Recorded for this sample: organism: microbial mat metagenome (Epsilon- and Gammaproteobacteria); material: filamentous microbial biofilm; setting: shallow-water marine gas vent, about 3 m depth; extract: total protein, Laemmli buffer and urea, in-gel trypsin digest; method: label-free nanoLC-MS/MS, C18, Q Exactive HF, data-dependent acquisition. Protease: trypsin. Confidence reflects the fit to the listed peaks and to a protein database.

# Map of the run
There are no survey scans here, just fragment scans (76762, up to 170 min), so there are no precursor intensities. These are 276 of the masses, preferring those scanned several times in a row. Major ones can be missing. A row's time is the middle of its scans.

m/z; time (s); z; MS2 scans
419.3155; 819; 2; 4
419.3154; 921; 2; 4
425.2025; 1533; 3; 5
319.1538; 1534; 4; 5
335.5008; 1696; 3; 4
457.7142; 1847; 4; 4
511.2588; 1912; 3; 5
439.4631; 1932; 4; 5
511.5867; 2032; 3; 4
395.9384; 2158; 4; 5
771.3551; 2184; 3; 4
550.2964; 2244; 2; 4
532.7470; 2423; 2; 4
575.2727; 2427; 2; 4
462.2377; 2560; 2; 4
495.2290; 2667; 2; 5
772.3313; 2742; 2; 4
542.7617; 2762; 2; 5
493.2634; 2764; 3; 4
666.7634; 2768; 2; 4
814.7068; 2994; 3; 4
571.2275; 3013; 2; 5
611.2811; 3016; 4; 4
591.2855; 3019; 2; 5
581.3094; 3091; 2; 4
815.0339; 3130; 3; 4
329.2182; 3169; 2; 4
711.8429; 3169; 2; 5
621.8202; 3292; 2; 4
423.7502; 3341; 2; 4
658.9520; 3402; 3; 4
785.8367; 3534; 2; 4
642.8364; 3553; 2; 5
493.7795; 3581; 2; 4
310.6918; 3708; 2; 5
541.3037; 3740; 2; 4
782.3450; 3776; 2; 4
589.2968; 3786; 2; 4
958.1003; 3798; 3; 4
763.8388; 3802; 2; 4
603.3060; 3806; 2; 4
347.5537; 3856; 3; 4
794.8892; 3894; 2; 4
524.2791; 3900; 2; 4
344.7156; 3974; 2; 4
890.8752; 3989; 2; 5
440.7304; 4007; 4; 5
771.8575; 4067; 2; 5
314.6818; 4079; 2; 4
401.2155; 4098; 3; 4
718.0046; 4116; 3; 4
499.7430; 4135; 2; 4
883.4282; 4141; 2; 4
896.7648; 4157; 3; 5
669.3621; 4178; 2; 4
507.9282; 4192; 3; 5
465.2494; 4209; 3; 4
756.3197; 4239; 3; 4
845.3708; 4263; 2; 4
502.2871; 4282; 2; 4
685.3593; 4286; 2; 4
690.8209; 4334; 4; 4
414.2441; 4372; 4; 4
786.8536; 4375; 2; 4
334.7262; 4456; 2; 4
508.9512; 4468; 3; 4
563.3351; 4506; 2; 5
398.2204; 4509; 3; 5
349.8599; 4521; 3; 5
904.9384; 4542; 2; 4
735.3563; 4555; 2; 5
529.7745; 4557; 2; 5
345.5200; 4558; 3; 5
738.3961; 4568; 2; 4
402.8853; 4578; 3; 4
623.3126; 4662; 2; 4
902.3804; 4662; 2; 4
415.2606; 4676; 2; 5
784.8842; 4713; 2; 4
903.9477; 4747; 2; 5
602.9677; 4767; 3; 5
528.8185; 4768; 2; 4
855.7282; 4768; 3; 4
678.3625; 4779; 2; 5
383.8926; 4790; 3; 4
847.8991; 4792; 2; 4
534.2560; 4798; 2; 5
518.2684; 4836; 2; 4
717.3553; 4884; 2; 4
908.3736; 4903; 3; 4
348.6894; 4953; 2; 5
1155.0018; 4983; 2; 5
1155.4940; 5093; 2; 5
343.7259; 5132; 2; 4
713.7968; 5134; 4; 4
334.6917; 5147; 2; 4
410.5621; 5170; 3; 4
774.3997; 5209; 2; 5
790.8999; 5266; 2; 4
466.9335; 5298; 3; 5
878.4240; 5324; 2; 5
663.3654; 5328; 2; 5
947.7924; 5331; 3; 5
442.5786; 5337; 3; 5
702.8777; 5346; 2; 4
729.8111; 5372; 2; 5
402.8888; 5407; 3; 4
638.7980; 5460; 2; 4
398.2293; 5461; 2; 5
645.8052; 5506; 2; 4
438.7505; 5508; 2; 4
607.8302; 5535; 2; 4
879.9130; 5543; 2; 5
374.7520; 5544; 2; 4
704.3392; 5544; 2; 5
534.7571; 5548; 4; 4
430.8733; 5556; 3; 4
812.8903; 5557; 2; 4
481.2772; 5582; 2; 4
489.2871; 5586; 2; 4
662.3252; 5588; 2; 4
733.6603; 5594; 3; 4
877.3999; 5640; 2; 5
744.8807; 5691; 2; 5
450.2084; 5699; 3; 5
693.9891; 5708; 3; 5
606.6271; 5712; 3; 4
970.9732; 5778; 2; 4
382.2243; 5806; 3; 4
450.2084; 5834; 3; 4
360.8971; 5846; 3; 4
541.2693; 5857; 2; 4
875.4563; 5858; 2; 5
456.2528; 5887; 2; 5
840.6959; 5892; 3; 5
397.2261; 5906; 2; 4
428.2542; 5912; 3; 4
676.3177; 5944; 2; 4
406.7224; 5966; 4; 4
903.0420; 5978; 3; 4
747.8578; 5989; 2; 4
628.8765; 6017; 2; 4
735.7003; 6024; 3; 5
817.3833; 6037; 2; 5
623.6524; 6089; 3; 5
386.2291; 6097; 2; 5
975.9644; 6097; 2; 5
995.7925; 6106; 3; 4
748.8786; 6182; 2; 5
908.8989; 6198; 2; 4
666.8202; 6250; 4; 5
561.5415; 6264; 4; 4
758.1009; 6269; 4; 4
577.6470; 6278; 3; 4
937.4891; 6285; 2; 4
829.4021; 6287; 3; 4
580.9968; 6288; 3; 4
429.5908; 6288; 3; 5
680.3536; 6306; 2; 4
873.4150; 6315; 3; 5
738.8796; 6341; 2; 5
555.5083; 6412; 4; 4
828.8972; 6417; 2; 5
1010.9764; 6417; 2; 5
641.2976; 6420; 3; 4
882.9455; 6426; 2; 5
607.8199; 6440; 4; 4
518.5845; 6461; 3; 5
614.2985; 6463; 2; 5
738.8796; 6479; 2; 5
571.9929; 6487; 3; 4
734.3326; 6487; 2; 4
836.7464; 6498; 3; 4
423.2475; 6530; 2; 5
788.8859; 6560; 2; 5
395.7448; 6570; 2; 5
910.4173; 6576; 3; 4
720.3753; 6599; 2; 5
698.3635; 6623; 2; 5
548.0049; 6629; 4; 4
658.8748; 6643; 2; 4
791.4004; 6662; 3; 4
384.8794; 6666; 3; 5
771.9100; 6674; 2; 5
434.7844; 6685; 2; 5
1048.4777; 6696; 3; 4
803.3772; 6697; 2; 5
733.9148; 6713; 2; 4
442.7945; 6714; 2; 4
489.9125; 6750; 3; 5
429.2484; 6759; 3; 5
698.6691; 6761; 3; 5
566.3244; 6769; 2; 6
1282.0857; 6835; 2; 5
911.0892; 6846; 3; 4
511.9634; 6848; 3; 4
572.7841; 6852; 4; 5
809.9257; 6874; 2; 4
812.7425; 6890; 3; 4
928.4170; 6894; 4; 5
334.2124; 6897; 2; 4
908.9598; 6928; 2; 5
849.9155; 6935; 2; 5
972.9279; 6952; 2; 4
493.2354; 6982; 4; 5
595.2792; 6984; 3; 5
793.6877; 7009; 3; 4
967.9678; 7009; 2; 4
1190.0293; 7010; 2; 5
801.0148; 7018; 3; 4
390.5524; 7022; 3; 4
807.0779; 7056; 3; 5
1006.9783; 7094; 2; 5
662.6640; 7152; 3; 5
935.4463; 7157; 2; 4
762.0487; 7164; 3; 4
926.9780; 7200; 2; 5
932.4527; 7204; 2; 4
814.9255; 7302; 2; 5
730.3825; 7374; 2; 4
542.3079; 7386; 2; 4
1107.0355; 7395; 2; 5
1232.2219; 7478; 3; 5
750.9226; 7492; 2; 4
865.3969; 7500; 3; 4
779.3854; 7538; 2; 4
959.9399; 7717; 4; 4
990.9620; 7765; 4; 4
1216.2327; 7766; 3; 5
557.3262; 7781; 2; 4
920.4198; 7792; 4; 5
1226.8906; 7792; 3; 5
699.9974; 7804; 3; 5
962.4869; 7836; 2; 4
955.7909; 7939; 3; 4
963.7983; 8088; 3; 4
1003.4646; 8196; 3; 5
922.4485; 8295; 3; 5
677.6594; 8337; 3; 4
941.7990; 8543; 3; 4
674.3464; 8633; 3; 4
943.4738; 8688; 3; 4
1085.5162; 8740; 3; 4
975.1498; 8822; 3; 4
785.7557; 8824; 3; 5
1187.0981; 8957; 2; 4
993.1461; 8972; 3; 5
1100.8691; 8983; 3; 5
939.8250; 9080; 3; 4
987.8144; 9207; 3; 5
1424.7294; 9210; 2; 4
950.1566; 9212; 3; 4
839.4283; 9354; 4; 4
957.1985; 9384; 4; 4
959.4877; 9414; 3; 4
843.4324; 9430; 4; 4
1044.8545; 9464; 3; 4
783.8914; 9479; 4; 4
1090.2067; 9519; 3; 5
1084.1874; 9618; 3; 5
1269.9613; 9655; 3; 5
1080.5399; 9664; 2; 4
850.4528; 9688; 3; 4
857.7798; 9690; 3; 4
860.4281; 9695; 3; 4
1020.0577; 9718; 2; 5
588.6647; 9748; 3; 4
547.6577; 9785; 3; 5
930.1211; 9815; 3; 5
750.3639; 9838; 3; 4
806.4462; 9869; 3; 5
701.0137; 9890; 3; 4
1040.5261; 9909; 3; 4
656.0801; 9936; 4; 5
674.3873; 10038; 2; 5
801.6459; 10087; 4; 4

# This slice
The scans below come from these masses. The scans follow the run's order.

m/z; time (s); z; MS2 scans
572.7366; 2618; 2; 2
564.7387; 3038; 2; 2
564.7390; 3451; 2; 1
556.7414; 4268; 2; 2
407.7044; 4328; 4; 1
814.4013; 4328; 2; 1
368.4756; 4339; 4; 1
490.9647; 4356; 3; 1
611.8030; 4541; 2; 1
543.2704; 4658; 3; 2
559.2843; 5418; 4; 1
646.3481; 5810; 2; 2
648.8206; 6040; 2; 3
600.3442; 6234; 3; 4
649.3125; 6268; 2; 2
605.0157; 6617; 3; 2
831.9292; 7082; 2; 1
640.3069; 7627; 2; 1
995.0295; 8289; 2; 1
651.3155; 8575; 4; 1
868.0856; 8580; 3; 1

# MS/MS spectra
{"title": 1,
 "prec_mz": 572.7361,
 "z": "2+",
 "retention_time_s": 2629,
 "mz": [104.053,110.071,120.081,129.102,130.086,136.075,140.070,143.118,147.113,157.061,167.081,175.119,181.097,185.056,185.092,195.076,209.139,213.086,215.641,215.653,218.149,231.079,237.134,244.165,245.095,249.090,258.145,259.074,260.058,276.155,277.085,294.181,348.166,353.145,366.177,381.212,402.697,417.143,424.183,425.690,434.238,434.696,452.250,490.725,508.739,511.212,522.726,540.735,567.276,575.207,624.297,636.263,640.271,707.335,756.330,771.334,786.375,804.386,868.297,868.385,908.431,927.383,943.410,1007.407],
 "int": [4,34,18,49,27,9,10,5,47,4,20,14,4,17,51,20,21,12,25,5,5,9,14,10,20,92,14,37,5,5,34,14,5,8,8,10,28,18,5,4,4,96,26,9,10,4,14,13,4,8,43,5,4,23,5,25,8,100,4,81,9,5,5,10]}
Interpreted peaks: y1+ +K (147.11), y2+ +F (294.18), y3+ +S (381.21), y4+ +A (452.25), y5+ +D (567.28), y6+ +G (624.30), y7+ +M[Oxidation] (771.33), y8+ +P (868.39), y8++ (434.70), b2+ +M[Oxidation]E (277.09), y1-H2O+ (129.10), y1-NH3+ (130.09), y4-H2O+ (434.24), y7-CH4SO+ (707.34), y8-CH4SO+ (804.39), y8-CH4SO++ (402.70), y8-H2O++ (425.69), b2-CH4SO+ (213.09), b2-H2O+ (259.07), a2+ (249.09), parent-CH4SO++ (540.74), internal-PM[Oxidation] (245.10), internal-PM[Oxidation]GD (417.14), imm. M (104.05), imm. F (120.08)
Sequences that fit:
  M[Oxidation]EPM[Oxidation]GDASFK	99%

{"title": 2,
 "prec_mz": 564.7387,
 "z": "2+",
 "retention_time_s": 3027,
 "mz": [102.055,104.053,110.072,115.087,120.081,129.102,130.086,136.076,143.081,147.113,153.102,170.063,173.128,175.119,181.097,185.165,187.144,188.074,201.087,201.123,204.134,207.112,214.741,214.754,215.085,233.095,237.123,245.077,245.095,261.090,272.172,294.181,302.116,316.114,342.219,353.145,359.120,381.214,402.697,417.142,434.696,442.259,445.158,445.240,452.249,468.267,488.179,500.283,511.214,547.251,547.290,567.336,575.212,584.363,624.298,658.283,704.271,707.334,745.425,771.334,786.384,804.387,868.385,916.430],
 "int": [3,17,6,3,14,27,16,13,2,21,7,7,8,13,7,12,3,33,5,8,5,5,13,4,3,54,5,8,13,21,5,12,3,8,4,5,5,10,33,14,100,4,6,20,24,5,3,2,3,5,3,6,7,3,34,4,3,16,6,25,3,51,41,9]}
Compared with scan 1, this peptide measures about 15.99 Da lighter. The peaks in common include that scan's y1+, y2+, y3+, y4+, y6+, y7+, y8+ and y8++. Moved by the same mass: scan 1's b2+ to 261.09.
Interpreted peaks: y1+ +K (147.11), y2+ +F (294.18), y3+ +S (381.21), y4+ +A (452.25), y6+ +GD (624.30), y7+ +M[Oxidation] (771.33), y8+ +P (868.39), y8++ (434.70), b2+ +ME (261.09), y1-H2O+ (129.10), y1-NH3+ (130.09), y7-CH4SO+ (707.33), y8-CH4SO+ (804.39), y8-CH4SO++ (402.70), a2+ (233.10), internal-PM[Oxidation] (245.10), internal-PM[Oxidation]G (302.12), internal-PM[Oxidation]GD (417.14), internal-PM[Oxidation]GDA (488.18), internal-PM[Oxidation]GDAS (575.21), imm. E (102.06), imm. M (104.05), imm. F (120.08)
Sequences that fit:
  MEPM[Oxidation]GDASFK	99%

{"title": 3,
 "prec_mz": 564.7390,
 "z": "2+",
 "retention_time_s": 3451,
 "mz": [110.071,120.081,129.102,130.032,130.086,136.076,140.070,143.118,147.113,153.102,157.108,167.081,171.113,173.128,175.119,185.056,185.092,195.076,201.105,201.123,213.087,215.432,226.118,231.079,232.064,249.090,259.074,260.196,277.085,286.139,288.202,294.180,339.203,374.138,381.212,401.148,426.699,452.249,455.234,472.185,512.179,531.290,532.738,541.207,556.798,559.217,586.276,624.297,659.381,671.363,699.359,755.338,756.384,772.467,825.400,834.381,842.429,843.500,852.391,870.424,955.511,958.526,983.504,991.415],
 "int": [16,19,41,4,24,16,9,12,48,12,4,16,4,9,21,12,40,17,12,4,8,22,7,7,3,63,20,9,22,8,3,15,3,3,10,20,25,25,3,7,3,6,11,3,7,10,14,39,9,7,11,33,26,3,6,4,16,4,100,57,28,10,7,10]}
Same precursor as scan 2, but 7 min later. A modification may sit on another residue here, which would move the fragments between the two sites. The peaks in common include scan 2's y1+, y2+, y3+, y4+ and y6+.
Interpreted peaks: y1+ +K (147.11), y2+ +F (294.18), y3+ +S (381.21), y4+ +A (452.25), y6+ +GD (624.30), y7+ +M (755.34), y8+ +P (852.39), y8++ (426.70), b2+ +M[Oxidation]E (277.09), b3+ +P (374.14), y1-H2O+ (129.10), y1-NH3+ (130.09), y8-H2O+ (834.38), b2-CH4SO+ (213.09), b2-H2O+ (259.07), a2+ (249.09), parent-CH4SO++ (532.74), internal-PMGD (401.15), internal-PMGDA (472.19), internal-PMGDAS (559.22), imm. F (120.08)
Sequences that fit:
  M[Oxidation]EPMGDASFK	99%

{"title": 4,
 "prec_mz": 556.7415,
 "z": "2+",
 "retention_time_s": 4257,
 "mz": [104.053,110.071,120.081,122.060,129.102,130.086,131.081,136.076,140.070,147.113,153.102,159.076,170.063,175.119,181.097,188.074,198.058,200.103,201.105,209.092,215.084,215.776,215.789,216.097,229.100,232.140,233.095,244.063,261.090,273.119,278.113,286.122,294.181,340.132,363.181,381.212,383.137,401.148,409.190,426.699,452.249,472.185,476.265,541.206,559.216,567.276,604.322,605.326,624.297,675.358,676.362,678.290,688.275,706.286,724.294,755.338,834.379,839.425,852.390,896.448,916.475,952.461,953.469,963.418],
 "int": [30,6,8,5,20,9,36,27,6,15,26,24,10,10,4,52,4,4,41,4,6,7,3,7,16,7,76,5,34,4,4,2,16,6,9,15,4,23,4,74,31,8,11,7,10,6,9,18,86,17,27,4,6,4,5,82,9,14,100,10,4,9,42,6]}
Relative to scan 2, this peptide measures about 15.99 Da lighter. The peaks in common include that scan's b2+, y1+, y2+, y3+, y4+ and y6+. Moved by the same mass, divided by the ion's charge: scan 2's y7+ to 755.34, y8+ to 852.39, y8++ to 426.70.
Interpreted peaks: y1+ +K (147.11), y2+ +F (294.18), y3+ +S (381.21), y4+ +A (452.25), y5+ +D (567.28), y6+ +G (624.30), y7+ +M (755.34), y8+ +P (852.39), y8++ (426.70), b2+ +ME (261.09), y1-H2O+ (129.10), y1-NH3+ (130.09), y8-H2O+ (834.38), y9-H2O+ (963.42), b3-H2O+ (340.13), a2+ (233.10), internal-PM-CO (201.11), internal-PM (229.10), internal-PMG (286.12), internal-PMGD (401.15), internal-PMGDA (472.19), internal-PMGDAS (559.22), imm. M (104.05), imm. F (120.08)
Sequences that fit:
  MEPMGDASFK	99%
Probable co-eluting peptide: SAGGYAQIMGR [z=2] - b2+ (159.08), y1+ (175.12), b3+ (216.10), y2+ (232.14), b4+ (273.12), y3+ (363.18), y4+ (476.27), y5+ (604.32), y6+ (675.36), y9+ (952.46)

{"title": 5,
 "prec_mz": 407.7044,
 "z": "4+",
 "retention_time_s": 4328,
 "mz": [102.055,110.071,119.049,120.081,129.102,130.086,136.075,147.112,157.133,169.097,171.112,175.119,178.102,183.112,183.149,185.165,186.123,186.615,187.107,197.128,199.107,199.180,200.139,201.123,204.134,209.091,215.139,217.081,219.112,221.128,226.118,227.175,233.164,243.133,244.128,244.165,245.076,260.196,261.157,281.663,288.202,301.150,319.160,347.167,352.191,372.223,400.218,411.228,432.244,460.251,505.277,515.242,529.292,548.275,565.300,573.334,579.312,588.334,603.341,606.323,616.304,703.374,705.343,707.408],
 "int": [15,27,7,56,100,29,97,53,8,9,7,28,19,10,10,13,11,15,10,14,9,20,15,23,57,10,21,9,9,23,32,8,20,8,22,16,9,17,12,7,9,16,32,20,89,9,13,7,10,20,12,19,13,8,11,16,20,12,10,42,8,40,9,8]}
Interpreted peaks: y1+ +K (147.11), y2+ +G (204.13), y3+ +D (319.16), y4+ +I (432.24), y5+ +F (579.31), y6+ +K (707.41), y7++ +N (411.23), b2+ +KD (244.13), b3+ +G (301.15), b4+ +V (400.22), b5+ +D (515.24), y1-H2O+ (129.10), y1-NH3+ (130.09), y2-H2O+ (186.12), y2-NH3+ (187.11), y9-H2O++ (548.28), b2-H2O+ (226.12), a4+ (372.22), imm. E (102.06), imm. F (120.08), imm. Y (136.08)
Sequences that fit:
  KDGVDEYNKFIDGK	99%

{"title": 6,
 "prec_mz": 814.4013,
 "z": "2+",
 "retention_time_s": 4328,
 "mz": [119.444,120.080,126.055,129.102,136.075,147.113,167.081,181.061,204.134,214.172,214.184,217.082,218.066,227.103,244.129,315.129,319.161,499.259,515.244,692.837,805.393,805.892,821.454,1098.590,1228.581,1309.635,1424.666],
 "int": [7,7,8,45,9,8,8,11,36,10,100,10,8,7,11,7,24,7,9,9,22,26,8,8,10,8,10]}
Same neutral mass as scan 5, at another charge and at about the same time. The peaks in common include scan 5's b2+, b5+, y1+, y2+ and y3+.
Interpreted peaks: y1+ +K (147.11), y2+ +G (204.13), y3+ +D (319.16), y7+ (821.45), y10+ +DEY (1228.58), y12++ +GV (692.84), b2+ +KD (244.13), b5+ +GVD (515.24), b11+ (1309.64), b12+ +D (1424.67), y1-H2O+ (129.10), b2-NH3+ (227.10), parent-H2O++ (805.39), parent-NH3++ (805.89), imm. F (120.08), imm. Y (136.08)
Sequences that fit:
  KDGVDEYNKFIDGK	99%

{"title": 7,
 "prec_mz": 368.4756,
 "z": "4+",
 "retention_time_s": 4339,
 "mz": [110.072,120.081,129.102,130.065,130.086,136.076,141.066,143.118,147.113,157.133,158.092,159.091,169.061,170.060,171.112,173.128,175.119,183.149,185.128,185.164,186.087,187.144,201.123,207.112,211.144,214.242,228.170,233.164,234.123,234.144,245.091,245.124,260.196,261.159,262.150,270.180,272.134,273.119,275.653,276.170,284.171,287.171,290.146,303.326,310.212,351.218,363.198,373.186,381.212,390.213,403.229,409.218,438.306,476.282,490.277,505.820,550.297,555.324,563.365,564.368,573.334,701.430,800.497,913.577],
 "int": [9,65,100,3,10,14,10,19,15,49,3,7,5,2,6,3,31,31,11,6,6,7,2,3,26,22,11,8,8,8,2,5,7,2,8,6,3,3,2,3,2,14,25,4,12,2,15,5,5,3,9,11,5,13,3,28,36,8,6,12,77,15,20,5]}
Interpreted peaks: y1+ +R (175.12), y2+ +S (262.15), y3+ +T (363.20), y4+ +L (476.28), y5+ +P (573.33), y5++ (287.17), y6+ +K (701.43), y6++ (351.22), y7+ +V (800.50), y8+ +I (913.58), y9++ +P (505.82), b2+ +AN (186.09), y2-NH3+ (245.12), y5-H2O+ (555.32), b2-NH3+ (169.06), a2+ (158.09), internal-PIV (310.21), internal-NFK (390.21), internal-KPIV (438.31), imm. F (120.08)
Sequences that fit:
  ANFKPIVKPLTSR	99%

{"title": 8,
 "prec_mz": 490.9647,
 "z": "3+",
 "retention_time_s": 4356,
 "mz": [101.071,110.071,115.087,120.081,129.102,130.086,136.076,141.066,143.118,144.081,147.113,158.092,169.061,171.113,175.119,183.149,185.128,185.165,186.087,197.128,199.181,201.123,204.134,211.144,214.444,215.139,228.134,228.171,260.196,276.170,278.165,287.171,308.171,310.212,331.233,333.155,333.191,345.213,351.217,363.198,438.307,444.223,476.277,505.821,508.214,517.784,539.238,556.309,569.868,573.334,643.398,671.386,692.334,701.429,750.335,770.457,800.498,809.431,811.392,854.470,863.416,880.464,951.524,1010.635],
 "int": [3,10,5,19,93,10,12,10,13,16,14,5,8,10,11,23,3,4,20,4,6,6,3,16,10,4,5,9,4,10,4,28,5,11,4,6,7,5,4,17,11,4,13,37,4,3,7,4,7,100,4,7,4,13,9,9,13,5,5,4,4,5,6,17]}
The same neutral mass as scan 7, in a different charge state and at about the same time. Recurring here: that scan's y3+, y4+, y5+, y5++, y6+, y6++, y7+ and y9++.
Interpreted peaks: y1+ +R (175.12), y3+ +TS (363.20), y4+ +L (476.28), y5+ +P (573.33), y5++ (287.17), y6+ +K (701.43), y6++ (351.22), y7+ +V (800.50), y9+ +PI (1010.64), y9++ (505.82), y10++ +K (569.87), y11++ +F (643.40), b2+ +AN (186.09), b3+ +F (333.16), b6+ +KPI (671.39), b7+ +V (770.46), y5-NH3+ (556.31), y5-H2O++ (278.17), b2-NH3+ (169.06), b4-NH3+ (444.22), a2+ (158.09), internal-PI-CO (183.15), internal-LT-H2O (197.13), internal-PI (211.14), internal-LT (215.14), internal-VK (228.17), internal-FK (276.17), internal-PIV (310.21), internal-KPIV (438.31), imm. F (120.08)
Sequences that fit:
  ANFKPIVKPLTSR	99%

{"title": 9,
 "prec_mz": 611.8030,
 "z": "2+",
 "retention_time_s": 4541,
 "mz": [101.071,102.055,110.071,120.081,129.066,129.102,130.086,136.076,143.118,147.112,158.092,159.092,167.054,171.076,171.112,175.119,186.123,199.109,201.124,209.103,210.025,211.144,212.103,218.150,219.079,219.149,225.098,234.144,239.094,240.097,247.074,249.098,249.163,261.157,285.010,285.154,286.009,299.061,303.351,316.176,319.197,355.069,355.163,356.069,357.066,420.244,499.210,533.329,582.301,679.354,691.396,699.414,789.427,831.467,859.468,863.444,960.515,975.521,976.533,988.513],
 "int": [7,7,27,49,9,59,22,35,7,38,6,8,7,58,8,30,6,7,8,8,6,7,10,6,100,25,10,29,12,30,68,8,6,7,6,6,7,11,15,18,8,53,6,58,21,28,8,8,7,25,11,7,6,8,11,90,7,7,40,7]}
Interpreted peaks: y1+ +K (147.11), y2+ +A (218.15), y3+ +T (319.20), y4+ +T (420.24), y5+ +I (533.33), y7+ +SA (691.40), y9+ +GD (863.44), y10+ +I (976.53), b2+ +DM (247.07), y1-H2O+ (129.10), y1-NH3+ (130.09), y2-NH3+ (201.12), a2+ (219.08)
Sequences that fit:
  DMIGDSAITTAK	99%

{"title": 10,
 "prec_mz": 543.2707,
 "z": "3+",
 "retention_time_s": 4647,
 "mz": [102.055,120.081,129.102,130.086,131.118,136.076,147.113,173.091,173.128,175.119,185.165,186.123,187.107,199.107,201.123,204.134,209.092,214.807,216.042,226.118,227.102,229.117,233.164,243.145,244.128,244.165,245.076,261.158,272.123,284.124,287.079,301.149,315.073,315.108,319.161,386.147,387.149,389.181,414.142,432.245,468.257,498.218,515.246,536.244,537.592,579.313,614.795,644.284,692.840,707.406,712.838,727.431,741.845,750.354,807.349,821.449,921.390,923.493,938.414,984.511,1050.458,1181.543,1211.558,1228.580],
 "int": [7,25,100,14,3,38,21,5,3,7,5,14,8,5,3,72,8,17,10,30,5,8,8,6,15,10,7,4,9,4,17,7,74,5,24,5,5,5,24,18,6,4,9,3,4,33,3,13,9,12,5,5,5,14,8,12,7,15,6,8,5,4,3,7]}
Same neutral mass as scan 5, in a different charge state, but 5 min later. Recurring here: that scan's b3+, b5+, y1+, y2+, y3+, y4+, y5+ and y6+.
Interpreted peaks: y1+ +K (147.11), y2+ +G (204.13), y3+ +D (319.16), y4+ +I (432.25), y5+ +F (579.31), y6+ +K (707.41), y7+ +N (821.45), y8+ +Y (984.51), y10+ +DE (1228.58), y10++ (614.80), y12++ +GV (692.84), y13++ +D (750.35), b2+ +KD (244.13), b3+ +G (301.15), b5+ +VD (515.25), b6+ +E (644.28), b7+ +Y (807.35), b8+ +N (921.39), b12++ (712.84), y1-H2O+ (129.10), y1-NH3+ (130.09), y2-H2O+ (186.12), y2-NH3+ (187.11), y10-NH3+ (1211.56), y13-NH3++ (741.85), b2-H2O+ (226.12), b2-NH3+ (227.10), b3-NH3+ (284.12), b5-NH3+ (498.22), parent-NH3+++ (537.59), internal-ID-CO (201.12), internal-ID (229.12), internal-FI-CO (233.16), internal-NK (243.15), internal-DE (245.08), internal-FI (261.16), internal-DGV (272.12), internal-DGVD (387.15), imm. E (102.06), imm. F (120.08), imm. Y (136.08)
Sequences that fit:
  KDGVDEYNKFIDGK	99%

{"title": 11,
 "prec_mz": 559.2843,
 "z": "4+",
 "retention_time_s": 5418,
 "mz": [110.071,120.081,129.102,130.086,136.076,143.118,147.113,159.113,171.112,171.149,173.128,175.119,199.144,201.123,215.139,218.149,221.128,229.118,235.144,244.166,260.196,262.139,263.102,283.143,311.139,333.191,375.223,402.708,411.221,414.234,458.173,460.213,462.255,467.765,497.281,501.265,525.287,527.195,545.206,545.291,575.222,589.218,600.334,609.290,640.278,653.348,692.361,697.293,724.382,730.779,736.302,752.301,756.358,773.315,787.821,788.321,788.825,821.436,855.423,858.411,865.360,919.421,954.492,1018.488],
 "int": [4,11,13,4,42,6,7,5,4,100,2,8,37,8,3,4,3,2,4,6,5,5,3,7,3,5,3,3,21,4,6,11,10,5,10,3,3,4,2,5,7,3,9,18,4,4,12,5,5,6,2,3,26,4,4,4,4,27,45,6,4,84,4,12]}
Interpreted peaks: y1+ +R (175.12), y4+ +NHV (525.29), y5+ +Q (653.35), y6+ +A (724.38), y7+ +P (821.44), y7++ (411.22), y8++ +L (467.77), b5+ (501.27), b6+ +V (600.33), b16++ (855.42), y7-NH3++ (402.71), a2+ (159.11), internal-VKGE (414.23), imm. H (110.07), imm. F (120.08), imm. Y (136.08)
Sequences that fit:
  SVKGEVYSSTFDLPAQNHVR	90%
Probable co-eluting peptide: VVYFM[Oxidation]SIDK [z=2] - y1+ (147.11), b2+ (199.14), y2+ (262.14), y3+ (375.22), y4+ (462.26), y5+ (609.29), y6+ (756.36), y7+ (919.42), y8+ (1018.49)

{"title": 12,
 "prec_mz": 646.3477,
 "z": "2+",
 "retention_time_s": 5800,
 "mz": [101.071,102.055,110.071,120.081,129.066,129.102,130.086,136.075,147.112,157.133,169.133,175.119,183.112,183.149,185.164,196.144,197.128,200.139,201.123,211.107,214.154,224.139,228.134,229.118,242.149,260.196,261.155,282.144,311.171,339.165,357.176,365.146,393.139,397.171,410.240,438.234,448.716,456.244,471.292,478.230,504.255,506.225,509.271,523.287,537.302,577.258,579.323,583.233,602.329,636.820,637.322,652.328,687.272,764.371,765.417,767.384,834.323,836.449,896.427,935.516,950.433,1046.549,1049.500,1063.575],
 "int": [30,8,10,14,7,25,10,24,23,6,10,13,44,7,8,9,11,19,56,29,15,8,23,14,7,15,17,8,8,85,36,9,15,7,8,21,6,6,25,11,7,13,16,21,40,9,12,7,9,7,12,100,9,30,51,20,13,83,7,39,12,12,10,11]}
Interpreted peaks: y1+ +K (147.11), y2+ +I (260.20), y5+ +GGY (537.30), y6+ +N[Deamidated] (652.33), y7+ +I (765.42), y8+ +A (836.45), y9+ +V (935.52), y10+ +Q (1063.58), b2+ +EV (229.12), b3+ +Q (357.18), b4+ +V (456.24), y1-H2O+ (129.10), y1-NH3+ (130.09), y10-NH3+ (1046.55), b2-H2O+ (211.11), b3-H2O+ (339.17), b4-H2O+ (438.23), b5-H2O+ (509.27), a1+ (102.06), a2+ (201.12), internal-VQ-CO (200.14), internal-VQ (228.13), internal-N[Deamidated]GGY (393.14), imm. Q (101.07), imm. Y (136.08)
Sequences that fit:
  EVQVAIN[Deamidated]GGYIK	99%

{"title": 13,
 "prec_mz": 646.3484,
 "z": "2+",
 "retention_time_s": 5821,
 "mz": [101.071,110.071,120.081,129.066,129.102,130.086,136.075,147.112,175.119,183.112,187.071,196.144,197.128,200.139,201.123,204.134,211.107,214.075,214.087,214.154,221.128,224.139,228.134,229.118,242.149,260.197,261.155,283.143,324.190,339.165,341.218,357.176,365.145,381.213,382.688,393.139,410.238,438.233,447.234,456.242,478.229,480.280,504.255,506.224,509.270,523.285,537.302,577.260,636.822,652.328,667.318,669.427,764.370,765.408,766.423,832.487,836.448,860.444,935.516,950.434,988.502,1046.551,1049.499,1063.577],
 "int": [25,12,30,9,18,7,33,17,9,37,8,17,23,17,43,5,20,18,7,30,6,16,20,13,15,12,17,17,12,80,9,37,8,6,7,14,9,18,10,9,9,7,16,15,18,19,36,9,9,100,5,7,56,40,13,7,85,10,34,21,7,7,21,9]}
The same precursor as scan 12 and at about the same time. The peaks in common include scan 12's y1+, y2+, y5+, y6+, y7+, y8+, y9+ and y10+.
Interpreted peaks: y1+ +K (147.11), y2+ +I (260.20), y4+ +GY (480.28), y5+ +G (537.30), y6+ +N[Deamidated] (652.33), y7+ +I (765.41), y8+ +A (836.45), y9+ +V (935.52), y10+ +Q (1063.58), b2+ +EV (229.12), b3+ +Q (357.18), b4+ +V (456.24), y1-H2O+ (129.10), y1-NH3+ (130.09), y10-NH3+ (1046.55), b2-H2O+ (211.11), b3-H2O+ (339.17), b4-H2O+ (438.23), b5-H2O+ (509.27), a2+ (201.12), internal-VQ-CO (200.14), internal-VQ (228.13), internal-N[Deamidated]GGY (393.14), imm. Q (101.07), imm. Y (136.08)
Sequences that fit:
  EVQVAIN[Deamidated]GGYIK	99%

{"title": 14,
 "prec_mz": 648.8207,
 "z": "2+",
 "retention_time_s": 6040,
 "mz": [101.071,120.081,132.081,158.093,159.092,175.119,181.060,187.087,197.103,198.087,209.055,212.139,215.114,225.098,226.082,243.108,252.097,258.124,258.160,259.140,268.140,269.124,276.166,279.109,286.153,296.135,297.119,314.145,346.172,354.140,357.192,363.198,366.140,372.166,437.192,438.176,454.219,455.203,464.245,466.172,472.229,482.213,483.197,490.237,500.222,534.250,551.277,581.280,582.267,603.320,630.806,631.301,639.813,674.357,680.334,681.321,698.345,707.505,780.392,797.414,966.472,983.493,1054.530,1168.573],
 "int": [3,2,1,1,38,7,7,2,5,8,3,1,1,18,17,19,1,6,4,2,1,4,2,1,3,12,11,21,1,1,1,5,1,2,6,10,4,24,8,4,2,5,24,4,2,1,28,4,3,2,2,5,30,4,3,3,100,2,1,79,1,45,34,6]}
Interpreted peaks: y1+ +R (175.12), y2+ +T (276.17), y3+ +S (363.20), y4+ +T (464.25), y5+ +S (551.28), y6+ +F (698.35), y7+ +V (797.41), y8+ +W (983.49), y9+ +A (1054.53), y10+ +N (1168.57), b2+ +QN (243.11), b3+ +A (314.15), b4+ +W (500.22), y1-NH3+ (158.09), y2-NH3+ (259.14), y3-NH3+ (346.17), y5-NH3+ (534.25), y6-H2O+ (680.33), y6-NH3+ (681.32), y7-NH3+ (780.39), y8-NH3+ (966.47), b2-H2O+ (225.10), b2-NH3+ (226.08), b3-H2O+ (296.14), b3-NH3+ (297.12), b4-H2O+ (482.21), b4-NH3+ (483.20), b5-H2O+ (581.28), b5-NH3+ (582.27), a1+ (101.07), a2+ (215.11), a3+ (286.15), a4+ (472.23), parent-H2O++ (639.81), internal-AW (258.12), internal-AWV (357.19), internal-NAW (372.17), imm. F (120.08), imm. W (159.09)
Sequences that fit:
  QNAWVFSTSTR	99%

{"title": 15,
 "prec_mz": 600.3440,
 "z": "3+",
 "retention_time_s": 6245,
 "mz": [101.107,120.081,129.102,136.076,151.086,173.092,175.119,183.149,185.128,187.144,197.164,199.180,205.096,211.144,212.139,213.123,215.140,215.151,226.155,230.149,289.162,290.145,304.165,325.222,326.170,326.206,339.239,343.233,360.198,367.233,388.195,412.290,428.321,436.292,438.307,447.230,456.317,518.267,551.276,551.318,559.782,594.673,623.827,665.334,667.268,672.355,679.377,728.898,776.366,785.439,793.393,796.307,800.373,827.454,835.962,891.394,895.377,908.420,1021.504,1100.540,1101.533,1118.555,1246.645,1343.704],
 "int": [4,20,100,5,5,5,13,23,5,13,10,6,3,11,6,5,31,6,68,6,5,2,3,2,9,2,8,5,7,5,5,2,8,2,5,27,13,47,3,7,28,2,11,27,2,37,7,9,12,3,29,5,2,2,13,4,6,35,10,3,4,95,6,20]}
Interpreted peaks: y1+ +R (175.12), y2+ +N (289.16), y3+ +A (360.20), y4+ +S (447.23), y5+ +A (518.27), y6+ +F (665.33), y7+ +Q (793.39), y8+ +D (908.42), y9+ +I (1021.50), y10+ +P (1118.56), y10++ (559.78), y11+ +K (1246.65), y11++ (623.83), y12+ +P (1343.70), y12++ (672.36), y13++ +L (728.90), y14++ +L (785.44), y15++ +T (835.96), b2+ +KT (230.15), b3+ +L (343.23), b4+ +L (456.32), y7-NH3+ (776.37), y7-H2O++ (388.20), y8-NH3+ (891.39), y10-H2O+ (1100.54), y10-NH3+ (1101.53), y15-NH3++ (827.45), b2-H2O+ (212.14), b2-NH3+ (213.12), b3-H2O+ (325.22), b3-NH3+ (326.21), b4-H2O+ (438.31), a1+ (101.11), a4+ (428.32), parent-NH3+++ (594.67), internal-LP-CO (183.15), internal-TL-CO (187.14), internal-LP (211.14), internal-TL (215.14), internal-PK (226.16), internal-PID (326.17), internal-LPK (339.24), internal-LPKP (436.29), internal-PKPID (551.32), internal-PKPIDQ (679.38), imm. F (120.08)
Sequences that fit:
  KTLLPKPIDQFASANR	99%

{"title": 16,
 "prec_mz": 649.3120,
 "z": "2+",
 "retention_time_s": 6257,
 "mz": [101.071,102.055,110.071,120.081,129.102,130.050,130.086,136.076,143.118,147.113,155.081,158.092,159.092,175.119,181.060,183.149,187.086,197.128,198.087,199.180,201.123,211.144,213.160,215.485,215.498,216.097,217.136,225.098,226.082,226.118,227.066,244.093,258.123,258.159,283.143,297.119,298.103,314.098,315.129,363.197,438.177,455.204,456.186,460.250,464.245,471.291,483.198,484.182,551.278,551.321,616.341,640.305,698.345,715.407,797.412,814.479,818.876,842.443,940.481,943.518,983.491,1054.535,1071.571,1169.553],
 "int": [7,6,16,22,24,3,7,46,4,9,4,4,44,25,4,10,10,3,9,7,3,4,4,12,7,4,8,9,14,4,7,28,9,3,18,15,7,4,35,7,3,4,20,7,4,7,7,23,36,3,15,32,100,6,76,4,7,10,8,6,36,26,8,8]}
Against scan 14, this peptide measures about 0.98 Da heavier. The peaks in common include scan 14's y1+, y3+, y4+, y5+, y6+, y7+, y8+ and y9+. Shifted by that mass: scan 14's b2+ to 244.09, b3+ to 315.13, y10+ to 1169.55.
Interpreted peaks: y1+ +R (175.12), y3+ +ST (363.20), y4+ +T (464.25), y5+ +S (551.28), y6+ +F (698.35), y7+ +V (797.41), y8+ +W (983.49), y9+ +A (1054.54), y10+ +N[Deamidated] (1169.55), b2+ +QN[Deamidated] (244.09), b3+ +A (315.13), y1-NH3+ (158.09), b2-H2O+ (226.08), b2-NH3+ (227.07), b3-H2O+ (297.12), b3-NH3+ (298.10), b4-H2O+ (483.20), b4-NH3+ (484.18), a1+ (101.07), a2+ (216.10), parent-H2O++ (640.31), internal-AW (258.12), imm. F (120.08), imm. W (159.09)
Sequences that fit:
  QN[Deamidated]AWVFSTSTR	98%

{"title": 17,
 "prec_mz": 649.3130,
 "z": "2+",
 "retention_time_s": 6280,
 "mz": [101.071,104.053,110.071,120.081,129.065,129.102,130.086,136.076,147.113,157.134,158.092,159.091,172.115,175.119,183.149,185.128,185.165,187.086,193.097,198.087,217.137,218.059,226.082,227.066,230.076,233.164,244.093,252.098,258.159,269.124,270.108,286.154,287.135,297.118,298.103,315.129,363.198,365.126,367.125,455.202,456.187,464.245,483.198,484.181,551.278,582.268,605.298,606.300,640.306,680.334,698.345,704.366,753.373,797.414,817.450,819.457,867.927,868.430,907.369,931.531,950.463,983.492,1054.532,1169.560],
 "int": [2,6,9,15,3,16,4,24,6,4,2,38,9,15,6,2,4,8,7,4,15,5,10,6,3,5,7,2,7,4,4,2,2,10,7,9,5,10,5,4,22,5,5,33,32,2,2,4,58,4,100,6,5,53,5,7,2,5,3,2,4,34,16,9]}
The same precursor as scan 16 and at about the same time. The peaks in common include that scan's y3+, y4+, y5+, y6+, y7+, y8+, y9+ and y10+.
Interpreted peaks: y1+ +R (175.12), y3+ +ST (363.20), y4+ +T (464.25), y5+ +S (551.28), y6+ +F (698.35), y7+ +V (797.41), y8+ +W (983.49), y9+ +A (1054.53), y10+ +N[Deamidated] (1169.56), b2+ +QN[Deamidated] (244.09), b3+ +A (315.13), y1-NH3+ (158.09), y6-H2O+ (680.33), b2-H2O+ (226.08), b2-NH3+ (227.07), b3-H2O+ (297.12), b3-NH3+ (298.10), b4-H2O+ (483.20), b4-NH3+ (484.18), b5-H2O+ (582.27), a1+ (101.07), a3+ (287.14), parent-H2O++ (640.31), internal-WV-CO (258.16), internal-WV (286.15), imm. F (120.08), imm. W (159.09)
Sequences that fit:
  QN[Deamidated]AWVFSTSTR	99%

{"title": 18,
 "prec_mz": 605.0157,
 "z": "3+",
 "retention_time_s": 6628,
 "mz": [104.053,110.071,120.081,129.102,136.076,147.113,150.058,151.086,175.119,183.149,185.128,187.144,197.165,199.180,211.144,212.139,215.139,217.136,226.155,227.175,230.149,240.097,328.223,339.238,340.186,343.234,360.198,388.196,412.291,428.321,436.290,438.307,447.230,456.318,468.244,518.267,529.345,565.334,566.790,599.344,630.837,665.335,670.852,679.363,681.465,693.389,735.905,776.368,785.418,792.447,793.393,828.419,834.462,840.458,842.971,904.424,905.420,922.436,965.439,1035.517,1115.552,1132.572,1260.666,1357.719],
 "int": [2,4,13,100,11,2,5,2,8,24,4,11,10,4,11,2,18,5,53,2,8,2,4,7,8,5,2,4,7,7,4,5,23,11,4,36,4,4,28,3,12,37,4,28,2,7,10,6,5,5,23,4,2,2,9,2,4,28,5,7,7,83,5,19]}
Interpreted peaks: -
Sequences that fit: no confident match

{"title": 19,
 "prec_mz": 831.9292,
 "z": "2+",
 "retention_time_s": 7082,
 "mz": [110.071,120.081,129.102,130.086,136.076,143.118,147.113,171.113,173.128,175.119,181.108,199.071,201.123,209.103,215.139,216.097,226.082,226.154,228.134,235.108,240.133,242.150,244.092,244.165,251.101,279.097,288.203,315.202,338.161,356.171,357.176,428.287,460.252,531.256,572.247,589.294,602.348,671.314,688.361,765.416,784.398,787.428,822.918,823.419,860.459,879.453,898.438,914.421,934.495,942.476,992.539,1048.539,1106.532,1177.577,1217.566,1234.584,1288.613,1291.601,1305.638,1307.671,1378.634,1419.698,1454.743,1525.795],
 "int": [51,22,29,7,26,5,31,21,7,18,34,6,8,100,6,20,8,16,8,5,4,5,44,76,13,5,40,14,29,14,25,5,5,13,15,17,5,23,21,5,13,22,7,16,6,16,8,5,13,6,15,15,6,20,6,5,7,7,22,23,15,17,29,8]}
Interpreted peaks: y1+ +K (147.11), y2+ +P (244.17), y3+ +A (315.20), y4+ +L (428.29), y6+ +SS (602.35), y7+ +Y (765.42), y8+ +N (879.45), y9+ +I (992.54), y12+ +SEV (1307.67), y13+ +F (1454.74), y14+ +A (1525.80), b2+ +HA (209.10), b3+ +F (356.17), b5+ +SE (572.25), b6+ +V (671.31), b7+ +I (784.40), b8+ +N (898.44), b9++ +Y (531.26), b13+ (1419.70), y1-H2O+ (129.10), y1-NH3+ (130.09), y2-H2O+ (226.15), b3-H2O+ (338.16), b11-H2O+ (1217.57), a2+ (181.11), parent-H2O++ (822.92), parent-NH3++ (823.42), internal-SL-CO (173.13), internal-SL (201.12), internal-IN (228.13), internal-FS (235.11), internal-YS (251.10), imm. H (110.07), imm. F (120.08), imm. Y (136.08)
Sequences that fit:
  HAFSEVINYSSLAPK	99%

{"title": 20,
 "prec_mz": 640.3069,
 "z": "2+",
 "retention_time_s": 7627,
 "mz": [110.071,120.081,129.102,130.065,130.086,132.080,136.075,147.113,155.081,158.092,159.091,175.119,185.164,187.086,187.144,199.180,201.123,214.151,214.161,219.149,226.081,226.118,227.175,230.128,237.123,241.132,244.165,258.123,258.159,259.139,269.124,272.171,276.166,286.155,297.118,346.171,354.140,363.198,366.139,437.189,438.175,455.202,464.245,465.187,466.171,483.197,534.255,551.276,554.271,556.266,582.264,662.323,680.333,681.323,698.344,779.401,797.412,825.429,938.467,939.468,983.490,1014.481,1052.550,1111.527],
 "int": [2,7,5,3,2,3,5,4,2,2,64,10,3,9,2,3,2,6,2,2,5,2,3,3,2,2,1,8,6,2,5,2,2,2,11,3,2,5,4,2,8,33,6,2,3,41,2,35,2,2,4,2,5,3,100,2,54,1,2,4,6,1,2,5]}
Against scan 14, this peptide measures about 17.03 Da lighter. Shared peaks include scan 14's y1+, y2+, y3+, y4+, y5+, y6+, y7+ and y8+. Shifted by that mass: that scan's b2+ to 226.08, b3+ to 297.12, b4+ to 483.20.
Interpreted peaks: y1+ +R (175.12), y2+ +T (276.17), y3+ +S (363.20), y4+ +T (464.25), y5+ +S (551.28), y6+ +F (698.34), y7+ +V (797.41), y8+ +W (983.49), b2+ +[Gln->pyro-Glu]-QN (226.08), b3+ +A (297.12), b4+ +W (483.20), b5+ +V (582.26), y1-NH3+ (158.09), y2-NH3+ (259.14), y3-NH3+ (346.17), y5-NH3+ (534.26), y6-H2O+ (680.33), y6-NH3+ (681.32), y7-H2O+ (779.40), b4-H2O+ (465.19), b4-NH3+ (466.17), a3+ (269.12), a4+ (455.20), a5+ (554.27), internal-AW-CO (230.13), internal-AW (258.12), internal-WV-CO (258.16), internal-WV (286.16), imm. F (120.08), imm. W (159.09)
Sequences that fit:
  [Gln->pyro-Glu]-QNAWVFSTSTR	99%

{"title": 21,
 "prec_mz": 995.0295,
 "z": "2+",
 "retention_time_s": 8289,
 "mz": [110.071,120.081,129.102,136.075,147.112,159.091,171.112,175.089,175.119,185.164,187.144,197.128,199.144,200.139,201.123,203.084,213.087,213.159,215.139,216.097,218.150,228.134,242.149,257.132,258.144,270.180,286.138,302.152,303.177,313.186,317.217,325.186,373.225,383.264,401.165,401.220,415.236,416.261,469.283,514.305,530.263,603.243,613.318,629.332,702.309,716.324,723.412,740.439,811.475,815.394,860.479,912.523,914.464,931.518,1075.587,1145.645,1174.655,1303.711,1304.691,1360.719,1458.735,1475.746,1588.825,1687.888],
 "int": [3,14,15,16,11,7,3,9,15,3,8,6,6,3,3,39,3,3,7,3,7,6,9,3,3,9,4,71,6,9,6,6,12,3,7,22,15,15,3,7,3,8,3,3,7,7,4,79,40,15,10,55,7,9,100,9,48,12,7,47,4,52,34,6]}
Interpreted peaks: -
Sequences that fit: unidentified

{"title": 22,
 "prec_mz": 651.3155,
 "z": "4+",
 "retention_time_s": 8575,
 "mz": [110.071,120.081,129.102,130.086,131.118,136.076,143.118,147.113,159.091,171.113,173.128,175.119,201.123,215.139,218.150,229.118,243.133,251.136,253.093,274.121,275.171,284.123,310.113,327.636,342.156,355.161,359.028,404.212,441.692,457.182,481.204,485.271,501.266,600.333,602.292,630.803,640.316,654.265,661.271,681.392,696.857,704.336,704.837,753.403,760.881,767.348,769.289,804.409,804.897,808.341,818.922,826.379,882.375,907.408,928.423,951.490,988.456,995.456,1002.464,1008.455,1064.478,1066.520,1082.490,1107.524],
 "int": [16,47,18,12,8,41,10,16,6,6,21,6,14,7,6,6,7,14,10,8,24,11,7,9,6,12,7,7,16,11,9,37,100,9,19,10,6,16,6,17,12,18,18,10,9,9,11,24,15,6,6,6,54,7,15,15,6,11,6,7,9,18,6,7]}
Interpreted peaks: y1+ +K (147.11), y2+ +A (218.15), y3+ +G (275.17), y4+ +E (404.21), y5+ +P (501.27), y5++ (251.14), y6+ +V (600.33), y9+ +FGF (951.49), y10+ +D (1066.52), y11++ +H (602.29), y12++ +G (630.80), y13++ +F (704.34), y14++ +I (760.88), b2+ +LC[Carbamidomethyl] (274.12), b5+ +QHD (654.27), b5++ (327.64), b6+ +L (767.35), b7+ +D (882.38), b7++ (441.69), b8+ +I (995.46), b9+ +S (1082.49), b14++ (826.38), b16++ +FG (928.42), y1-H2O+ (129.10), y1-NH3+ (130.09), y2-NH3+ (201.12), b9-H2O+ (1064.48), internal-DL (229.12), internal-HD (253.09), internal-PEG (284.12), internal-GHD (310.11), internal-FGH (342.16), internal-PEGA (355.16), internal-FGHD (457.18), internal-HDLD (481.20), imm. H (110.07), imm. F (120.08), y13++ M+1 (704.84)
Sequences that fit:
  LC[Carbamidomethyl]QHDLDISIFGHDFGFVPEGAK	99%

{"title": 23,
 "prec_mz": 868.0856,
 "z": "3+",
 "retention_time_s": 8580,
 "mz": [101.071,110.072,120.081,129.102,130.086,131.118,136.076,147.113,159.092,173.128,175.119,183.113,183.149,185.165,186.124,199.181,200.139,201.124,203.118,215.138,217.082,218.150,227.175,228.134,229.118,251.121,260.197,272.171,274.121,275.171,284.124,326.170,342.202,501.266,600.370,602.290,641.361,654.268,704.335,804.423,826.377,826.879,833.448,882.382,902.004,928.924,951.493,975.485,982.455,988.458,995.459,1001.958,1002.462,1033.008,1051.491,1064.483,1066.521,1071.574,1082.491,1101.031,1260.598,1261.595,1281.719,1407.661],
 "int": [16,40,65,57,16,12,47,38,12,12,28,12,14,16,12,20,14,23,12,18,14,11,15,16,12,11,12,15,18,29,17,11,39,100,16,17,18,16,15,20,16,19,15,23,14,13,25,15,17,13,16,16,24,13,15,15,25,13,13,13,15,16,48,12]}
Same neutral mass as scan 22, at another charge and at about the same time. Recurring here: that scan's y1+, y2+, y3+, y5+, y9+, y10+, y11++ and y13++.
Interpreted peaks: y1+ +K (147.11), y2+ +A (218.15), y3+ +G (275.17), y5+ +PE (501.27), y8+ +GFV (804.42), y9+ +F (951.49), y10+ +D (1066.52), y11++ +H (602.29), y12+ +G (1260.60), y13+ +F (1407.66), y13++ (704.34), y20++ (1101.03), b2+ +LC[Carbamidomethyl] (274.12), b5+ +QHD (654.27), b7+ +LD (882.38), b8+ +I (995.46), b9+ +S (1082.49), b14++ (826.38), b17++ +FGF (1001.96), b18++ +V (1051.49), y1-H2O+ (129.10), y1-NH3+ (130.09), y2-H2O+ (200.14), y2-NH3+ (201.12), b9-H2O+ (1064.48), internal-DL (229.12), internal-PEG (284.12), internal-VPE (326.17), internal-LDI (342.20), imm. Q (101.07), imm. H (110.07), imm. F (120.08), b14++ M+1 (826.88), b17++ M+1 (1002.46), y12+ M+1 (1261.60)
Sequences that fit:
  LC[Carbamidomethyl]QHDLDISIFGHDFGFVPEGAK	99%

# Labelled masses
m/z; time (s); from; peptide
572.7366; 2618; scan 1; M[Oxidation]EPM[Oxidation]GDASFK
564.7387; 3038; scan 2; MEPM[Oxidation]GDASFK
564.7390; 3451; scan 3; M[Oxidation]EPMGDASFK
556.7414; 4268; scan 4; MEPMGDASFK
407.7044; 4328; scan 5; KDGVDEYNKFIDGK
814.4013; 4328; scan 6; KDGVDEYNKFIDGK
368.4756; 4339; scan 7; ANFKPIVKPLTSR
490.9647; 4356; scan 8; ANFKPIVKPLTSR
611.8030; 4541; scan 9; DMIGDSAITTAK
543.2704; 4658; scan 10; KDGVDEYNKFIDGK
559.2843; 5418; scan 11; SVKGEVYSSTFDLPAQNHVR
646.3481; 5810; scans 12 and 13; EVQVAIN[Deamidated]GGYIK
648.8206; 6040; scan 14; QNAWVFSTSTR
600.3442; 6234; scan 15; KTLLPKPIDQFASANR
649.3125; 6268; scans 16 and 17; QN[Deamidated]AWVFSTSTR
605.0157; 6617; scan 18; unknown
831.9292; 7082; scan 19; HAFSEVINYSSLAPK
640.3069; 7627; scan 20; [Gln->pyro-Glu]-QNAWVFSTSTR
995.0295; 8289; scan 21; unknown
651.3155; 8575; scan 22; LC[Carbamidomethyl]QHDLDISIFGHDFGFVPEGAK
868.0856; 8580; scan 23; LC[Carbamidomethyl]QHDLDISIFGHDFGFVPEGAK